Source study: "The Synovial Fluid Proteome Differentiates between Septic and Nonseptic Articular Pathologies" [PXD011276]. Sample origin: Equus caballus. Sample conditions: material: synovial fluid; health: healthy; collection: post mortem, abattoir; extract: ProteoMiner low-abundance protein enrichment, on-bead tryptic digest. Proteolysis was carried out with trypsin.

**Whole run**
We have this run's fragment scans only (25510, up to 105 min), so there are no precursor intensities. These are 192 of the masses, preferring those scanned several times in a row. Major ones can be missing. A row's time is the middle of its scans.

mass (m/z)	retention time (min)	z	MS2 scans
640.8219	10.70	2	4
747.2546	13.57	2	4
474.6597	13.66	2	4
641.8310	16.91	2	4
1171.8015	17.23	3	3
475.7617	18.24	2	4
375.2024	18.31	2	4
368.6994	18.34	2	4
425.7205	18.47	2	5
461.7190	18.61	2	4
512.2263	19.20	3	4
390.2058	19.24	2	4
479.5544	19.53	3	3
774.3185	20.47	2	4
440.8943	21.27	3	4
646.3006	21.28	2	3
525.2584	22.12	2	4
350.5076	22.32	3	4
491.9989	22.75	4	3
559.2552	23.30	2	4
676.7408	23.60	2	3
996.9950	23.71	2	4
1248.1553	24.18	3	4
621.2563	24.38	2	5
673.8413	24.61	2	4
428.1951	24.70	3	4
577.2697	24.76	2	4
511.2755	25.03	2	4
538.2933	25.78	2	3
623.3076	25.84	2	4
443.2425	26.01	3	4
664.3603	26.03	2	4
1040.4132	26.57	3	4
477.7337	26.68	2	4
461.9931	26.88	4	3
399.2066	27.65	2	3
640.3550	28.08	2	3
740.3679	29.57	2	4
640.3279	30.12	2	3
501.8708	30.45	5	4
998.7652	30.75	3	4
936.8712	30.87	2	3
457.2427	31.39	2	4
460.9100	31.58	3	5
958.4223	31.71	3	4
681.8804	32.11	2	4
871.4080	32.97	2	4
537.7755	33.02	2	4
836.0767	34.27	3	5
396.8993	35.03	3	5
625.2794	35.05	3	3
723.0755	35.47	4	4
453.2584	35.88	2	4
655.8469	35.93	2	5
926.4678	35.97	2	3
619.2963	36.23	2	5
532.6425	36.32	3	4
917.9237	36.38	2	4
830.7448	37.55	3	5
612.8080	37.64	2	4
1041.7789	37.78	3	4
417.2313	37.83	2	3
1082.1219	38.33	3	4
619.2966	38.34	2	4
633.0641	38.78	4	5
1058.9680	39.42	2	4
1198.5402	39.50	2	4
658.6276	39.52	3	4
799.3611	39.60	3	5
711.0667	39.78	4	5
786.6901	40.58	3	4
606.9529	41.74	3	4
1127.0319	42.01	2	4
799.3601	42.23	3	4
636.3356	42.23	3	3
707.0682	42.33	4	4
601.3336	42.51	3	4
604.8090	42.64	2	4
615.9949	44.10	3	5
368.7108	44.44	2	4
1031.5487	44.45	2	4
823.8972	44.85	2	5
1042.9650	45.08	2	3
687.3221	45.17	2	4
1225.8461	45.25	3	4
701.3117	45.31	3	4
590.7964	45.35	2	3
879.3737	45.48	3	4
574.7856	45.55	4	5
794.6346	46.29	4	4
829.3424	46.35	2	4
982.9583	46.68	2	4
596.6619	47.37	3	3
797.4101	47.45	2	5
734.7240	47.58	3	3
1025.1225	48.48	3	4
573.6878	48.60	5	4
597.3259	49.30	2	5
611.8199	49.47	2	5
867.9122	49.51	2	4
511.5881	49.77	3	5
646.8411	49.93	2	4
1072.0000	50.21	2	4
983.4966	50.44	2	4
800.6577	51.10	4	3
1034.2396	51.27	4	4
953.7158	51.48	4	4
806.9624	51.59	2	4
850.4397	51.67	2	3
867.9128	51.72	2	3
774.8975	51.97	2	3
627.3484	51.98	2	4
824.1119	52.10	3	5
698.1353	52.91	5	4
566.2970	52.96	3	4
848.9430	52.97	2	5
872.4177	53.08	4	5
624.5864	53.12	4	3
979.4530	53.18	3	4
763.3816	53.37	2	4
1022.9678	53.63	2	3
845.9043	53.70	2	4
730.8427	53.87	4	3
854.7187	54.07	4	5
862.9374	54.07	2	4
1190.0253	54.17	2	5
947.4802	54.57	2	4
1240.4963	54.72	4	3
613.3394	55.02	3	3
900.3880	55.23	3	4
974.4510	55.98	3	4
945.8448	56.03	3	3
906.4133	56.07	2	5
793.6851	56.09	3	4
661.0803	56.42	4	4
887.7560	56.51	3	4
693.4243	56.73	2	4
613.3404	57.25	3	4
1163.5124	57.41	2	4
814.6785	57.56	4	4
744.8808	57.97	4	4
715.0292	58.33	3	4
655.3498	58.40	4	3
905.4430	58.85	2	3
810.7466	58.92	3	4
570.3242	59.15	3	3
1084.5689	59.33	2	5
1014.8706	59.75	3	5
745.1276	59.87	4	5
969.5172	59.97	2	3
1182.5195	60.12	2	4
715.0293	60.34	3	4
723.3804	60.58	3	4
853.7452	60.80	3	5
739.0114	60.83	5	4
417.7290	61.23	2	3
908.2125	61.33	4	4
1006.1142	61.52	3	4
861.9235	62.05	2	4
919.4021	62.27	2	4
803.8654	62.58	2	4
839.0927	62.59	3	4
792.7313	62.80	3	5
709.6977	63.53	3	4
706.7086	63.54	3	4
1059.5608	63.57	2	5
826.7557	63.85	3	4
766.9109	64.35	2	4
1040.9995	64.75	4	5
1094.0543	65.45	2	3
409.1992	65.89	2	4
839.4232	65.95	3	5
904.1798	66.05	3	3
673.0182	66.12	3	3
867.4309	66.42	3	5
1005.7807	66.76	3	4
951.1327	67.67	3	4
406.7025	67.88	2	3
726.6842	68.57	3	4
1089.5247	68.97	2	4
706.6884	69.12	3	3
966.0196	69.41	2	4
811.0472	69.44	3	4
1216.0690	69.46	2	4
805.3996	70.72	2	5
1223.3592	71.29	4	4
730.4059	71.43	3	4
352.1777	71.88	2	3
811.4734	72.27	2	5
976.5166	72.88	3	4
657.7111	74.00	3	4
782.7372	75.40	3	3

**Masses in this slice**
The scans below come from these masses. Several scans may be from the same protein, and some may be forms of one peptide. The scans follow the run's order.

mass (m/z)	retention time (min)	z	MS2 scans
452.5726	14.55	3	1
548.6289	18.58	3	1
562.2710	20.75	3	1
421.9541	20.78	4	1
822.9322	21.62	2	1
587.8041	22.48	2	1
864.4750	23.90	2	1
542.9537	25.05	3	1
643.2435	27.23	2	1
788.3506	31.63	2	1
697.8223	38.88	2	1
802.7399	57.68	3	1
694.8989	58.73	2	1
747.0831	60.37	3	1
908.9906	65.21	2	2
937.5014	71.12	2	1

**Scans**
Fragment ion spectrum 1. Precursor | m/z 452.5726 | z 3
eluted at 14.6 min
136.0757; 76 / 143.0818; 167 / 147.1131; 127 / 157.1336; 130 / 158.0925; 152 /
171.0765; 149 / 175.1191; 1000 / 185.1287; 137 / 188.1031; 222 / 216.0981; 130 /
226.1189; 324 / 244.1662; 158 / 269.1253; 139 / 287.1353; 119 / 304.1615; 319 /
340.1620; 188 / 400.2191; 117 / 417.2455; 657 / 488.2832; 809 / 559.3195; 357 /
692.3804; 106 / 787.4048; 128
Interpretation: NTKPQNNAALER (firm)
Fragment annotation: 175.1191 (y1) | 488.2832 (y4) | 417.2455 (y3) | 559.3195 (y5) | 226.1189 (int(PQ)) | 304.1615 (y2) | 188.1031 (a2) | 340.1620 (int(PQN)) | 143.0818 (int(AA)) | 158.0925 (y1-NH3) | 185.1287 (int(AL)) | 157.1336 (int(AL-CO)) | 216.0981 (b2) | 787.4048 (y7) | 287.1353 (y2-NH3) | 400.2191 (y3-NH3)

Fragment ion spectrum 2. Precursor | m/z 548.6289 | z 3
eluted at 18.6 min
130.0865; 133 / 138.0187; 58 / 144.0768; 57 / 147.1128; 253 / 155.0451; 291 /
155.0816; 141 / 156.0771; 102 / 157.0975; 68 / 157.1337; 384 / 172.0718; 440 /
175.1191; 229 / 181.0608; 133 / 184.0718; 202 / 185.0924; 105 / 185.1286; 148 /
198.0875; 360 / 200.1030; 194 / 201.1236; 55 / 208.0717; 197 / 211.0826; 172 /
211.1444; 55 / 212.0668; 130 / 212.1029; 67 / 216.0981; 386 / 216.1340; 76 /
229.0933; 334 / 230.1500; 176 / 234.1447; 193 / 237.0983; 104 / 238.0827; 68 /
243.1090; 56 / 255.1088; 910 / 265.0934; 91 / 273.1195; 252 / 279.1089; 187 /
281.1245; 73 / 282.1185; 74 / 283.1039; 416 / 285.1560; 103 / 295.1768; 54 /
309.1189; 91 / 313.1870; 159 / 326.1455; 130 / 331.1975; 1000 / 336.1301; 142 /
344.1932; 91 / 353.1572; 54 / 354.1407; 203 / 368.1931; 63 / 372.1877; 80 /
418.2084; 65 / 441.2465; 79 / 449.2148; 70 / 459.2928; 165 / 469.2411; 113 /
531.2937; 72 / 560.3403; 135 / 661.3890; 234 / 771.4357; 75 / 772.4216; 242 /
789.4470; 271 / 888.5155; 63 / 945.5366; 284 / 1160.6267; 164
Interpretation: GNGAAISQGVQTTKPSK (firm)
Fragment annotation: 331.1975 (y3) | 255.1088 (int(SQG-H2O)) | 172.0718 (b2) | 283.1039 (b4-NH3) | 216.0981 (int(SQ)) | 157.1337 (int(AI-CO)) | 198.0875 (int(SQ-H2O)) | 229.0933 (b3) | 155.0451 (b2-NH3) | 945.5366 (y9) | 789.4470 (y7) | 147.1128 (y1) | 273.1195 (int(SQG)) | 772.4216 (y7-NH3) | 661.3890 (y6) | 354.1407 (b5-NH3) | 200.1030 (int(GAA)) | 234.1447 (y2) | 230.1500 (y4^2) | 211.0826 (b3-H2O) | 459.2928 (y4) | 1160.6267 (y11) | 313.1870 (y3-H2O) | 185.1286 (int(AI)) | 560.3403 (y5) | 130.0865 (y1-NH3) | 212.0668 (b3-NH3) | 185.0924 (int(PS)) | 285.1560 (int(QGV)) | 372.1877 (int(SQGV)) | 216.1340 (y2-H2O) | 771.4357 (y7-H2O) | 282.1185 (b4-H2O) | 157.0975 (y3-H2O^2) | 888.5155 (y8) | 144.0768 (a2) | 243.1090 (int(NGA)) | 201.1236 (int(IS)) | 353.1572 (b5-H2O)

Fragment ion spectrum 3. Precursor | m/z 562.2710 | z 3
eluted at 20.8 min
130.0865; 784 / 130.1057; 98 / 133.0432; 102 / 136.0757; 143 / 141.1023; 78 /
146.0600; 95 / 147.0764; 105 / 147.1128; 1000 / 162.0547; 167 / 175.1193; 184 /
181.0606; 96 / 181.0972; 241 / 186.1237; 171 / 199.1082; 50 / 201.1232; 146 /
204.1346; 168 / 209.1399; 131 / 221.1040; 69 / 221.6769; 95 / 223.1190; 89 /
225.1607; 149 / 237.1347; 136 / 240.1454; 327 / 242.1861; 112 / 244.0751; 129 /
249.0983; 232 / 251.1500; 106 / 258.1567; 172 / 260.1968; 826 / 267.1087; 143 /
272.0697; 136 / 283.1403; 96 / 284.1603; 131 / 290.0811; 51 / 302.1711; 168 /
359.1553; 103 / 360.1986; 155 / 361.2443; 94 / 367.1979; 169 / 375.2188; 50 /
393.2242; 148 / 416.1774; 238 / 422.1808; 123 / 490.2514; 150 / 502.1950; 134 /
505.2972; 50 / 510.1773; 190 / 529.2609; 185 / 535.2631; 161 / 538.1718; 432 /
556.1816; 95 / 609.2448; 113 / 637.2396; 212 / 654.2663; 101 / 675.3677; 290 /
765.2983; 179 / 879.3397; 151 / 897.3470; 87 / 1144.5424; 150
Interpretation: EC[+57.0215]EHVQNLGKDDLK (firm)
Fragment annotation: 147.1128 (y1) | 260.1968 (y2) | 130.0865 (y1-NH3) | 538.1718 (b4-H2O) | 675.3677 (y6) | 416.1774 (int(GKDD)) | 249.0983 (int(EH-H2O)) | 637.2396 (b5-H2O) | 765.2983 (b6-H2O) | 186.1237 (int(GK)) | 879.3397 (b7-H2O) | 490.2514 (y4) | 267.1087 (int(EH)) | 237.1347 (int(HV)) | 272.0697 (b2-H2O) | 209.1399 (int(HV-CO)) | 242.1861 (y2-H2O) | 359.1553 (int(KDD)) | 133.0432 (C(cam) immonium) | 556.1816 (b4) | 897.3470 (b7) | 290.0811 (b2)

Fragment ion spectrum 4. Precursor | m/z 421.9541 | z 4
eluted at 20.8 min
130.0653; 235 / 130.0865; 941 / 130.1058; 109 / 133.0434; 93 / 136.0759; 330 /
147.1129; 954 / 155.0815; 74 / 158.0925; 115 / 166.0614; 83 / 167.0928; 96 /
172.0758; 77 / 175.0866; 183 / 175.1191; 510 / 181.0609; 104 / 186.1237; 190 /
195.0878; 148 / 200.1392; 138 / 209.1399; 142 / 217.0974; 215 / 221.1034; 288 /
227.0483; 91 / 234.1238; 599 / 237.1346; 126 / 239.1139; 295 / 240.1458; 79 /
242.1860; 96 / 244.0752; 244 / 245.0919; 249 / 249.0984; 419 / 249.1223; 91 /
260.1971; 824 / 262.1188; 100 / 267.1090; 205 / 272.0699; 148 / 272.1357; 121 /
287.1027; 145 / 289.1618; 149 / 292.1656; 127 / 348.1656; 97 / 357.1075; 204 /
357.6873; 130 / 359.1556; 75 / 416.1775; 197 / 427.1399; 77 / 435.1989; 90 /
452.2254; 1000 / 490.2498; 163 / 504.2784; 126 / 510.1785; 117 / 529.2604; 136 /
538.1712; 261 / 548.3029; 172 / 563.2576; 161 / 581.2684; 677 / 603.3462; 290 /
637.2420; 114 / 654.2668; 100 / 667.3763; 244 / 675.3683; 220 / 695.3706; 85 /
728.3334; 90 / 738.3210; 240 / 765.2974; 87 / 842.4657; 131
Same neutral mass as scan 3, at another charge and at about the same time. The peaks in common include that scan's y1, y2, y4 and y6.
Interpretation: EC[+57.0215]EHVQNLGKDDLK (good)
Fragment annotation: 147.1129 (y1) | 130.0865 (y1-NH3) | 260.1971 (y2) | 538.1712 (b4-H2O) | 675.3683 (y6) | 416.1775 (int(GKDD)) | 490.2498 (y4) | 272.0699 (b2-H2O) | 637.2420 (b5-H2O) | 242.1860 (y2-H2O) | 133.0434 (C(cam) immonium) | 765.2974 (b6-H2O) | 427.1399 (int(C[+57.0215]EH)) | 359.1556 (int(KDD))

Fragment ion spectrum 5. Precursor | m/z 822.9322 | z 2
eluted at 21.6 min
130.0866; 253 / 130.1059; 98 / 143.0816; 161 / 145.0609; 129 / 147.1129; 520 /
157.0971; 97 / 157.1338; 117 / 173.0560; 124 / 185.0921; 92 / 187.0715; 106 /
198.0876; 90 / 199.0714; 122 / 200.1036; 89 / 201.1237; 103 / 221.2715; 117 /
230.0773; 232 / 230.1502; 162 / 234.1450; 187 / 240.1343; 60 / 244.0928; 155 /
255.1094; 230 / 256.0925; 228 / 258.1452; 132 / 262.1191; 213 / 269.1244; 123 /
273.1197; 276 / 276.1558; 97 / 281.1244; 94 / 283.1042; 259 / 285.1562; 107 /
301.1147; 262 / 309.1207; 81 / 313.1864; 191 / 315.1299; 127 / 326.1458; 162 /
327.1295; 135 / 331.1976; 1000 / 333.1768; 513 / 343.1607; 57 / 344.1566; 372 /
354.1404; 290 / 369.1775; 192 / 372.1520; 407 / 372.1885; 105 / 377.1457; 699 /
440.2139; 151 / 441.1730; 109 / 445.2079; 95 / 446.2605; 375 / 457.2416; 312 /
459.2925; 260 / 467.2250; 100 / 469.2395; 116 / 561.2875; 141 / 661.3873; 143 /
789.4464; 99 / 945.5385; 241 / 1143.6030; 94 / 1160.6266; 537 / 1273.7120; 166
Relative to scan 2, this peptide measures about 0.98 Da heavier. Shared peaks include that scan's y1, y2, y3, y4, y6, y7, y9 and y11. Moved by the same mass: scan 2's b2 to 173.0560, b3 to 230.0773.
Interpretation: GN[+0.9840]GAAISQGVQTTKPSK (firm)
Fragment annotation: 331.1976 (y3) | 1160.6266 (y11) | 147.1129 (y1) | 372.1520 (b5) | 344.1566 (a5) | 354.1404 (b5-H2O) | 273.1197 (a4) | 301.1147 (b4) | 459.2925 (y4) | 283.1042 (b4-H2O) | 130.0866 (y1-NH3) | 945.5385 (y9) | 230.0773 (b3) | 313.1864 (y3-H2O) | 234.1450 (y2) | 1273.7120 (y12) | 230.1502 (int(TK)) | 143.0816 (int(AA)) | 244.0928 (int(N[+0.9840]GA)) | 661.3873 (y6) | 145.0609 (a2) | 315.1299 (int(N[+0.9840]GAA)) | 173.0560 (b2) | 285.1562 (int(QGV)) | 372.1885 (int(SQGV)) | 201.1237 (int(IS)) | 467.2250 (b6-H2O) | 789.4464 (y7) | 157.0971 (int(GV)) | 1143.6030 (y11-NH3) | 185.0921 (int(PS)) | 200.1036 (int(GAA))

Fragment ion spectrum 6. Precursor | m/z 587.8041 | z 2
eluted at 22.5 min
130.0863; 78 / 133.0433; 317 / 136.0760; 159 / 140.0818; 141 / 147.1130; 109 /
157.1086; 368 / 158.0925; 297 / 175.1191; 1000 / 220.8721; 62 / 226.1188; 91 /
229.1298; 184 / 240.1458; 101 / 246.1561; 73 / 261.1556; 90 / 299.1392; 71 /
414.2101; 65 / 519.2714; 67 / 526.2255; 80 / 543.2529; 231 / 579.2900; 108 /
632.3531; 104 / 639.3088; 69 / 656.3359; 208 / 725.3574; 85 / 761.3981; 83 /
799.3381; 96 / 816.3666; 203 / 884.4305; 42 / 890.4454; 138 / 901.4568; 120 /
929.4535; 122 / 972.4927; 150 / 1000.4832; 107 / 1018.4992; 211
Interpretation: RQEELC[+57.0215]LAR (firm)
Fragment annotation: 175.1191 (y1) | 157.1086 (y1-H2O) | 133.0433 (C(cam) immonium) | 158.0925 (y1-NH3) | 543.2529 (b4) | 1018.4992 (y8) | 656.3359 (b5) | 816.3666 (b6) | 229.1298 (y2-NH3) | 972.4927 (a8) | 890.4454 (y7) | 929.4535 (b7) | 901.4568 (a7) | 579.2900 (prec-NH3^2) | 1000.4832 (b8) | 632.3531 (y5) | 799.3381 (b6-NH3) | 761.3981 (y6) | 526.2255 (b4-NH3) | 246.1561 (y2) | 639.3088 (b5-NH3) | 519.2714 (y4) | 414.2101 (b3)

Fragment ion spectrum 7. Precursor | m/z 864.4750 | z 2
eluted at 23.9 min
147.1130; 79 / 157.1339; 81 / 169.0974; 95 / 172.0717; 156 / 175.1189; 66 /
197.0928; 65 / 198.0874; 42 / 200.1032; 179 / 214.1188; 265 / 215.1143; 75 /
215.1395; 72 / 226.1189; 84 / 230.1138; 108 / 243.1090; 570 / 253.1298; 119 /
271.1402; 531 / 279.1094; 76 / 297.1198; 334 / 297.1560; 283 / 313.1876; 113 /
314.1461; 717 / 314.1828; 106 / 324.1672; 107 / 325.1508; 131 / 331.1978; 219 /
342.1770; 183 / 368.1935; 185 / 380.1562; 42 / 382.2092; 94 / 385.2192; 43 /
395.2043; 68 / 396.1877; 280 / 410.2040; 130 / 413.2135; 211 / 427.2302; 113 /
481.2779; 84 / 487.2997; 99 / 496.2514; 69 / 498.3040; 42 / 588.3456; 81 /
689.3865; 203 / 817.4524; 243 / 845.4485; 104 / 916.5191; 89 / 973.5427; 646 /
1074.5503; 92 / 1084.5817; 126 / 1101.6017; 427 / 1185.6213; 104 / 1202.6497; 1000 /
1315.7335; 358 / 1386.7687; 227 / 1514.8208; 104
Interpretation: VNGAAITQGVQTTRPSK (firm)
Fragment annotation: 1202.6497 (y11) | 314.1461 (int(NGAA)) | 973.5427 (y9) | 243.1090 (int(NGA)) | 271.1402 (b3) | 1101.6017 (y10) | 1315.7335 (y12) | 396.1877 (b5-NH3) | 214.1188 (b2) | 817.4524 (y7) | 1386.7687 (y13) | 331.1978 (y3) | 413.2135 (b5) | 342.1770 (b4) | 200.1032 (int(GAA)) | 172.0717 (int(NG)) | 325.1508 (b4-NH3) | 1084.5817 (y10-NH3) | 253.1298 (b3-H2O) | 313.1876 (y3-H2O) | 230.1138 (int(TQ)) | 324.1672 (b4-H2O) | 314.1828 (a4) | 1185.6213 (y11-NH3) | 1514.8208 (y15) | 487.2997 (y4) | 916.5191 (y8) | 588.3456 (y5) | 147.1130 (y1) | 215.1395 (int(IT)) | 395.2043 (b5-H2O) | 197.0928 (b2-NH3) | 385.2192 (a5)

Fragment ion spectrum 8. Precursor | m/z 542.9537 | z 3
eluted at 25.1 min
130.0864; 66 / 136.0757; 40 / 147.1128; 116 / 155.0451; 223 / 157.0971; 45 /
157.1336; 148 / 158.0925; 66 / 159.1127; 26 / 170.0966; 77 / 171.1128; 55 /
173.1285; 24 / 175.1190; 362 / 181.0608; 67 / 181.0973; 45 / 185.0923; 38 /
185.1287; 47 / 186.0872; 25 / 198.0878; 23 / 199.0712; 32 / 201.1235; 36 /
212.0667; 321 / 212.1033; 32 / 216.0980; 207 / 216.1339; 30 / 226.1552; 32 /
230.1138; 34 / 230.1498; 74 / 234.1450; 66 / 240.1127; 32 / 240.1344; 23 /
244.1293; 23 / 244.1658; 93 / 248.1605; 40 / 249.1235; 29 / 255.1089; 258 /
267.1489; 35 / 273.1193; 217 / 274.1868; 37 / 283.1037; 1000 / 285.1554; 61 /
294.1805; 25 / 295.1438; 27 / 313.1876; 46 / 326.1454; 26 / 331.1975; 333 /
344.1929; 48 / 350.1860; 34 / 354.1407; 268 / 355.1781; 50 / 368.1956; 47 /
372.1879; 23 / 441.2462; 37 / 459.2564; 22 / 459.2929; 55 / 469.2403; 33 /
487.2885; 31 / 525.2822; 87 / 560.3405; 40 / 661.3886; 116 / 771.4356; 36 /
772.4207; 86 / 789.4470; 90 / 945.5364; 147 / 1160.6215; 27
Compared with scan 2, the neutral mass is about 17.03 Da lighter. The peaks in common include scan 2's y3, y4, y4^2, y5, y6, y7, y9 and y11. Moved by the same mass: scan 2's b2 to 155.0451, b3 to 212.0667.
Interpretation: GN[-17.0265]GAAISQGVQTTKPSK (fair)
Fragment annotation: 283.1037 (b4) | 331.1975 (y3) | 212.0667 (b3) | 354.1407 (b5) | 255.1089 (a4) | 155.0451 (b2) | 273.1193 (int(SQG)) | 216.0980 (int(SQ)) | 157.1336 (int(AI-CO)) | 945.5364 (y9) | 147.1128 (y1) | 661.3886 (y6) | 789.4470 (y7) | 772.4207 (y7-NH3) | 230.1498 (y4^2) | 234.1450 (y2) | 130.0864 (y1-NH3) | 158.0925 (int(QG-CO)) | 285.1554 (int(QGV)) | 459.2929 (y4) | 185.1287 (int(AI)) | 313.1876 (y3-H2O) | 157.0971 (y3-H2O^2) | 560.3405 (y5) | 185.0923 (int(PS)) | 771.4356 (y7-H2O) | 201.1235 (int(IS)) | 230.1138 (int(QT)) | 226.1552 (int(KP)) | 212.1033 (int(QT-H2O)) | 216.1339 (y2-H2O) | 1160.6215 (y11) | 326.1454 (a5) | 186.0872 (int(QG)) | 173.1285 (int(IS-CO)) | 198.0878 (int(SQ-H2O)) | 372.1879 (int(SQGV)) | 459.2564 (int(QTTK))

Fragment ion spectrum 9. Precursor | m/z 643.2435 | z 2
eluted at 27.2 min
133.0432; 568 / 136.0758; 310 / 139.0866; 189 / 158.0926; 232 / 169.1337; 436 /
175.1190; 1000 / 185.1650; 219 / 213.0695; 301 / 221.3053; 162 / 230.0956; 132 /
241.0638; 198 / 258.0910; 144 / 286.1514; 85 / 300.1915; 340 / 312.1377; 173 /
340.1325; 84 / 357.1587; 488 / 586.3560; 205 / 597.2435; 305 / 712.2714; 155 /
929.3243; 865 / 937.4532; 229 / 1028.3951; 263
Interpretation: C[+57.0215]PVGC[+57.0215]DC[+57.0215]FDR (firm)
Fragment annotation: 175.1190 (y1) | 929.3243 (y7) | 133.0432 (a1) | 357.1587 (b3) | 597.2435 (y4) | 1028.3951 (y8) | 158.0926 (y1-NH3) | 712.2714 (y5) | 258.0910 (b2) | 230.0956 (a2)

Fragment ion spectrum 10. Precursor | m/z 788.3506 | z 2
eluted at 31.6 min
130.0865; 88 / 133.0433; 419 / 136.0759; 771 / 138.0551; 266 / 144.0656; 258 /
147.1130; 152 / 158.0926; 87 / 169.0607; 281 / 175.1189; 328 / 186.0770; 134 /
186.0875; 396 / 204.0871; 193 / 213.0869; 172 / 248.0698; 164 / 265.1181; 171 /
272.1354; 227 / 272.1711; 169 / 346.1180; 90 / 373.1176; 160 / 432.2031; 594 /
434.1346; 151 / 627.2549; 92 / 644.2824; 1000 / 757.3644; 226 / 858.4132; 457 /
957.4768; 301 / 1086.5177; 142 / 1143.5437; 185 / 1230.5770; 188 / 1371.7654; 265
Interpretation: GQC[+57.0215]SGEVTLPDC[+57.0215]PR (firm)
Fragment annotation: 644.2824 (y5) | 432.2031 (y3) | 858.4132 (y7) | 133.0433 (C(cam) immonium) | 186.0875 (b2) | 175.1189 (y1) | 957.4768 (y8) | 169.0607 (b2-NH3) | 757.3644 (y6) | 1230.5770 (y11) | 1143.5437 (y10) | 213.0869 (int(PD)) | 272.1711 (y2) | 248.0698 (int(C[+57.0215]S)) | 373.1176 (int(PDC[+57.0215])) | 434.1346 (int(C[+57.0215]SGE)) | 1086.5177 (y9) | 627.2549 (y5-NH3) | 346.1180 (b3) | 158.0926 (a2)

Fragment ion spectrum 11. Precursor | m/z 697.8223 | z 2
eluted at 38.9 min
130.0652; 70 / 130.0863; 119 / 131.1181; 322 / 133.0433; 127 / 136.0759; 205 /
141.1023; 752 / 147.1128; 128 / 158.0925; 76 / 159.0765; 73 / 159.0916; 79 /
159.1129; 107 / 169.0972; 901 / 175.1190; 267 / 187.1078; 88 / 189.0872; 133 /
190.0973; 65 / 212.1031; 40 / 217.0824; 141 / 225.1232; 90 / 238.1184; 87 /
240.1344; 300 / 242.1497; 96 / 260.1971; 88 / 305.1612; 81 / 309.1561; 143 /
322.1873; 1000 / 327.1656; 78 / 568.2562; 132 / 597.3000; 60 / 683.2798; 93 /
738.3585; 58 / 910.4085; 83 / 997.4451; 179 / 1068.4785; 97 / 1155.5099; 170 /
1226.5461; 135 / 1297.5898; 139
Interpretation: PAASASNLDMDFR (firm)
Fragment annotation: 322.1873 (y2) | 169.0972 (b2) | 141.1023 (a2) | 240.1344 (b3) | 175.1190 (y1) | 997.4451 (y8) | 1155.5099 (y10) | 309.1561 (b4-H2O) | 1297.5898 (y12) | 1226.5461 (y11) | 568.2562 (y4) | 1068.4785 (y9) | 683.2798 (y5) | 910.4085 (y7) | 305.1612 (y2-NH3) | 327.1656 (b4) | 158.0925 (y1-NH3) | 159.0765 (int(AS))

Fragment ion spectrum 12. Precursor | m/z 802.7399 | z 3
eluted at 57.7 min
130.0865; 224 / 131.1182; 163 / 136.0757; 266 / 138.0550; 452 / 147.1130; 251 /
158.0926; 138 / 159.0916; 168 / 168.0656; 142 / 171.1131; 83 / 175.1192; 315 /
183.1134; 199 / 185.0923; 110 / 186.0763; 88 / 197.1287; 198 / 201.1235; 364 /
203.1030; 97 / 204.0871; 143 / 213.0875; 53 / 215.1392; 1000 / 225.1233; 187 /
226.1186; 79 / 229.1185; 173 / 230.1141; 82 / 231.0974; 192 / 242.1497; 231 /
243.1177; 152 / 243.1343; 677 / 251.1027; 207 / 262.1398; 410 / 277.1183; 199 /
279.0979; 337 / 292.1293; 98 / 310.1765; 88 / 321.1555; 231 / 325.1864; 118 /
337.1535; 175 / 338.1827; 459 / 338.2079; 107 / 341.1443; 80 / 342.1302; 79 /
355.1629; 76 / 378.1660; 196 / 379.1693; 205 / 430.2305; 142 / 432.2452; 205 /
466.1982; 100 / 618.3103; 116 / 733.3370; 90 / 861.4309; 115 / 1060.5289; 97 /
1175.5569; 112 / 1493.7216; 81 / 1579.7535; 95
Interpretation: ELLQTELSGFLDAQKDADAVDK (good)
Fragment annotation: 215.1392 (a2) | 243.1343 (b2) | 262.1398 (y2) | 147.1130 (y1) | 130.0865 (y1-NH3) | 432.2452 (y4) | 225.1233 (b2-H2O) | 618.3103 (y6) | 861.4309 (y8) | 1175.5569 (y11) | 338.2079 (b3-H2O) | 292.1293 (int(SGF)) | 1060.5289 (y10) | 1579.7535 (y15) | 733.3370 (y7)

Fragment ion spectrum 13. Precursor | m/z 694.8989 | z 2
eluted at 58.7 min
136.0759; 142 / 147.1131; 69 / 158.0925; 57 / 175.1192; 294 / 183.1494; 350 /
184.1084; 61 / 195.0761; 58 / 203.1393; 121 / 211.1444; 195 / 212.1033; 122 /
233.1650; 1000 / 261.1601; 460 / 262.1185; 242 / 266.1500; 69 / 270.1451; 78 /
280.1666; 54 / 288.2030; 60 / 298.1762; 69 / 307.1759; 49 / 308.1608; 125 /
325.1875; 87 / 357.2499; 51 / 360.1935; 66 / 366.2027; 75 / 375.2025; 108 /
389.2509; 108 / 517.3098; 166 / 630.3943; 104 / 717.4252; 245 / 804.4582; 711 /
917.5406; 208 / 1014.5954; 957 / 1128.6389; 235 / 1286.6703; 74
Interpretation: LFNPLSSLQTLR (firm)
Fragment annotation: 233.1650 (a2) | 1014.5954 (y9) | 804.4582 (y7) | 261.1601 (b2) | 183.1494 (int(PL-CO)) | 175.1192 (y1) | 717.4252 (y6) | 262.1185 (int(FN)) | 1128.6389 (y10) | 917.5406 (y8) | 211.1444 (int(PL)) | 517.3098 (y4) | 212.1033 (int(NP)) | 375.2025 (b3) | 389.2509 (y3) | 630.3943 (y5) | 325.1875 (int(NPL)) | 298.1762 (int(PLS)) | 184.1084 (int(NP-CO)) | 288.2030 (y2) | 158.0925 (y1-NH3) | 280.1666 (int(PLS-H2O))

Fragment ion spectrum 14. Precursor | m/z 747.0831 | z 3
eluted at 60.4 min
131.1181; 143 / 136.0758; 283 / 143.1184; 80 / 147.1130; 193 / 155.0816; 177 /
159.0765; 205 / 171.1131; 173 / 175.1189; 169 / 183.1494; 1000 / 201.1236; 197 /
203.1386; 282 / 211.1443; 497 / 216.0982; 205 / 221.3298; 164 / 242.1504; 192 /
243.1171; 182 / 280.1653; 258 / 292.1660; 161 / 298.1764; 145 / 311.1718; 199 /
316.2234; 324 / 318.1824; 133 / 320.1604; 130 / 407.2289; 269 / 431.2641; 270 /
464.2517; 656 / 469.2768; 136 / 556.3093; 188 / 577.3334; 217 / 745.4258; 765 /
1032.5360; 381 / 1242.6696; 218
Interpretation: LQGGLSQLSLPLSAEPALGPYK (good)
Fragment annotation: 183.1494 (int(LP-CO)) | 745.4258 (y7) | 464.2517 (y4) | 211.1443 (int(LP)) | 1032.5360 (y10) | 136.0758 (Y immonium) | 407.2289 (y3) | 280.1653 (int(SLP-H2O)) | 1242.6696 (y12) | 577.3334 (y5) | 159.0765 (int(SA)) | 216.0982 (int(SQ)) | 201.1236 (int(LS)) | 147.1130 (y1) | 242.1504 (b2) | 556.3093 (b6) | 155.0816 (int(GP)) | 171.1131 (int(GL)) | 292.1660 (y2-H2O) | 298.1764 (int(SLP)) | 469.2768 (b5) | 143.1184 (int(GL-CO))

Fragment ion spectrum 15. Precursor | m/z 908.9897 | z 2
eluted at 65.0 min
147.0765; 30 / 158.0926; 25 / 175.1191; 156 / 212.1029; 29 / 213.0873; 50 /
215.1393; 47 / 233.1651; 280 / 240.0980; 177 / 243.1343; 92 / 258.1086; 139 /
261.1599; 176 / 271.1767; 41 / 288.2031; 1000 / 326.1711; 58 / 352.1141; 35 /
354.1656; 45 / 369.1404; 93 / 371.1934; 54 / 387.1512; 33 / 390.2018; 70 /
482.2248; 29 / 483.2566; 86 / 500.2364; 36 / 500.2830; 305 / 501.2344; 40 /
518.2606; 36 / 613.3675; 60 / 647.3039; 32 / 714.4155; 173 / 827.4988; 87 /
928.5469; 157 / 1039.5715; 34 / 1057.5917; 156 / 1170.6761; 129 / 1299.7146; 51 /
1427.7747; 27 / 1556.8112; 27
Interpretation: FLEQELETITIPDLR (firm)
Fragment annotation: 288.2031 (y2) | 500.2830 (y4) | 233.1651 (a2) | 240.0980 (int(EQ-H2O)) | 261.1599 (b2) | 714.4155 (y6) | 928.5469 (y8) | 175.1191 (y1) | 1057.5917 (y9) | 258.1086 (int(EQ)) | 1170.6761 (y10) | 369.1404 (int(EQE-H2O)) | 243.1343 (int(LE)) | 827.4988 (y7) | 483.2566 (y4-NH3) | 390.2018 (b3) | 613.3675 (y5) | 326.1711 (int(IPD)) | 371.1934 (int(LEQ)) | 1299.7146 (y11) | 213.0873 (int(PD)) | 215.1393 (int(TI)) | 271.1767 (y2-NH3) | 501.2344 (b4-NH3) | 518.2606 (b4) | 500.2364 (int(LEQE)) | 1039.5715 (y9-H2O) | 387.1512 (int(EQE)) | 647.3039 (b5) | 1556.8112 (y13) | 1427.7747 (y12) | 158.0926 (y1-NH3)

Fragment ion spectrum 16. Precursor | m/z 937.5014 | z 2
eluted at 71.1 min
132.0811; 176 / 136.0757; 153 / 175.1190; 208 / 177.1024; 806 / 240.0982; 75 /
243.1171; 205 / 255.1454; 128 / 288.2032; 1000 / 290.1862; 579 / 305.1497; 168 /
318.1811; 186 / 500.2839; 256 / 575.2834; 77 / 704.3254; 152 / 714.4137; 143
Against scan 15, this peptide measures about 57.02 Da heavier. The peaks in common include that scan's y1, y2, y4 and y6. Moved by the same mass: that scan's b2 to 318.1811, b4 to 575.2834, b5 to 704.3254.
Interpretation: [+57.0215]-FLEQELETITIPDLR (fair)
Fragment annotation: 288.2032 (y2) | 177.1024 (a1) | 290.1862 (a2) | 500.2839 (y4) | 175.1190 (y1) | 318.1811 (b2) | 704.3254 (b5) | 714.4137 (y6) | 575.2834 (b4)

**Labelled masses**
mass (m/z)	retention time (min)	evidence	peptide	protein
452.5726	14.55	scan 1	NTKPQNNAALER	CLIC5
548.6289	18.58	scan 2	GNGAAISQGVQTTKPSK	a variant or close relative of IGL
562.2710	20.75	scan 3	EC[+57.0215]EHVQNLGKDDLK	AFM
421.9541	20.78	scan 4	EC[+57.0215]EHVQNLGKDDLK	AFM
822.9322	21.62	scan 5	GN[+0.9840]GAAISQGVQTTKPSK	a variant or close relative of IGL
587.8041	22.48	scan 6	RQEELC[+57.0215]LAR	RBP4
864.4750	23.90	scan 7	VNGAAITQGVQTTRPSK	a variant or close relative of IGL
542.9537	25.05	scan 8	GN[-17.0265]GAAISQGVQTTKPSK (uncertain)	a variant or close relative of IGL, if the peptide is right
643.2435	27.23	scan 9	C[+57.0215]PVGC[+57.0215]DC[+57.0215]FDR	CPN2
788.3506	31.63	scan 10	GQC[+57.0215]SGEVTLPDC[+57.0215]PR	AFM
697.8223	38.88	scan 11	PAASASNLDMDFR	PLTP
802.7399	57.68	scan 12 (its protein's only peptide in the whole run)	ELLQTELSGFLDAQKDADAVDK	S100A1 (rests on one peptide)
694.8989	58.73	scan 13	LFNPLSSLQTLR	CPN2
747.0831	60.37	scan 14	LQGGLSQLSLPLSAEPALGPYK	Pregnancy zone protein (F6REX3)
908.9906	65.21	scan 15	FLEQELETITIPDLR	PLTP
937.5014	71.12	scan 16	[+57.0215]-FLEQELETITIPDLR (uncertain)	PLTP, if the peptide is right

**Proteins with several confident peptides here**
- Scans 2, 5 and 7: 2 peptides of Immmunoglobulin lambda light chain variable region (IGL, A0A0A1E981) or of its close relatives. Scan 8 may belong here too.
- Scans 3, 4 and 10: 2 peptides of Afamin (AFM, F7B3I5). These scans cover residues 75-88 and 415-428 of its 604 residues.
- Scans 9 and 13: 2 peptides of Carboxypeptidase N subunit 2 (CPN2, A0A9L0SFU2). These scans cover residues 65-74 and 231-242 of its 590 residues.
- Scans 11 and 15: 2 peptides of Phospholipid transfer protein (PLTP, F7CR03). These scans cover residues 92-106 and 274-286 of its 547 residues. Scan 16 may belong here too.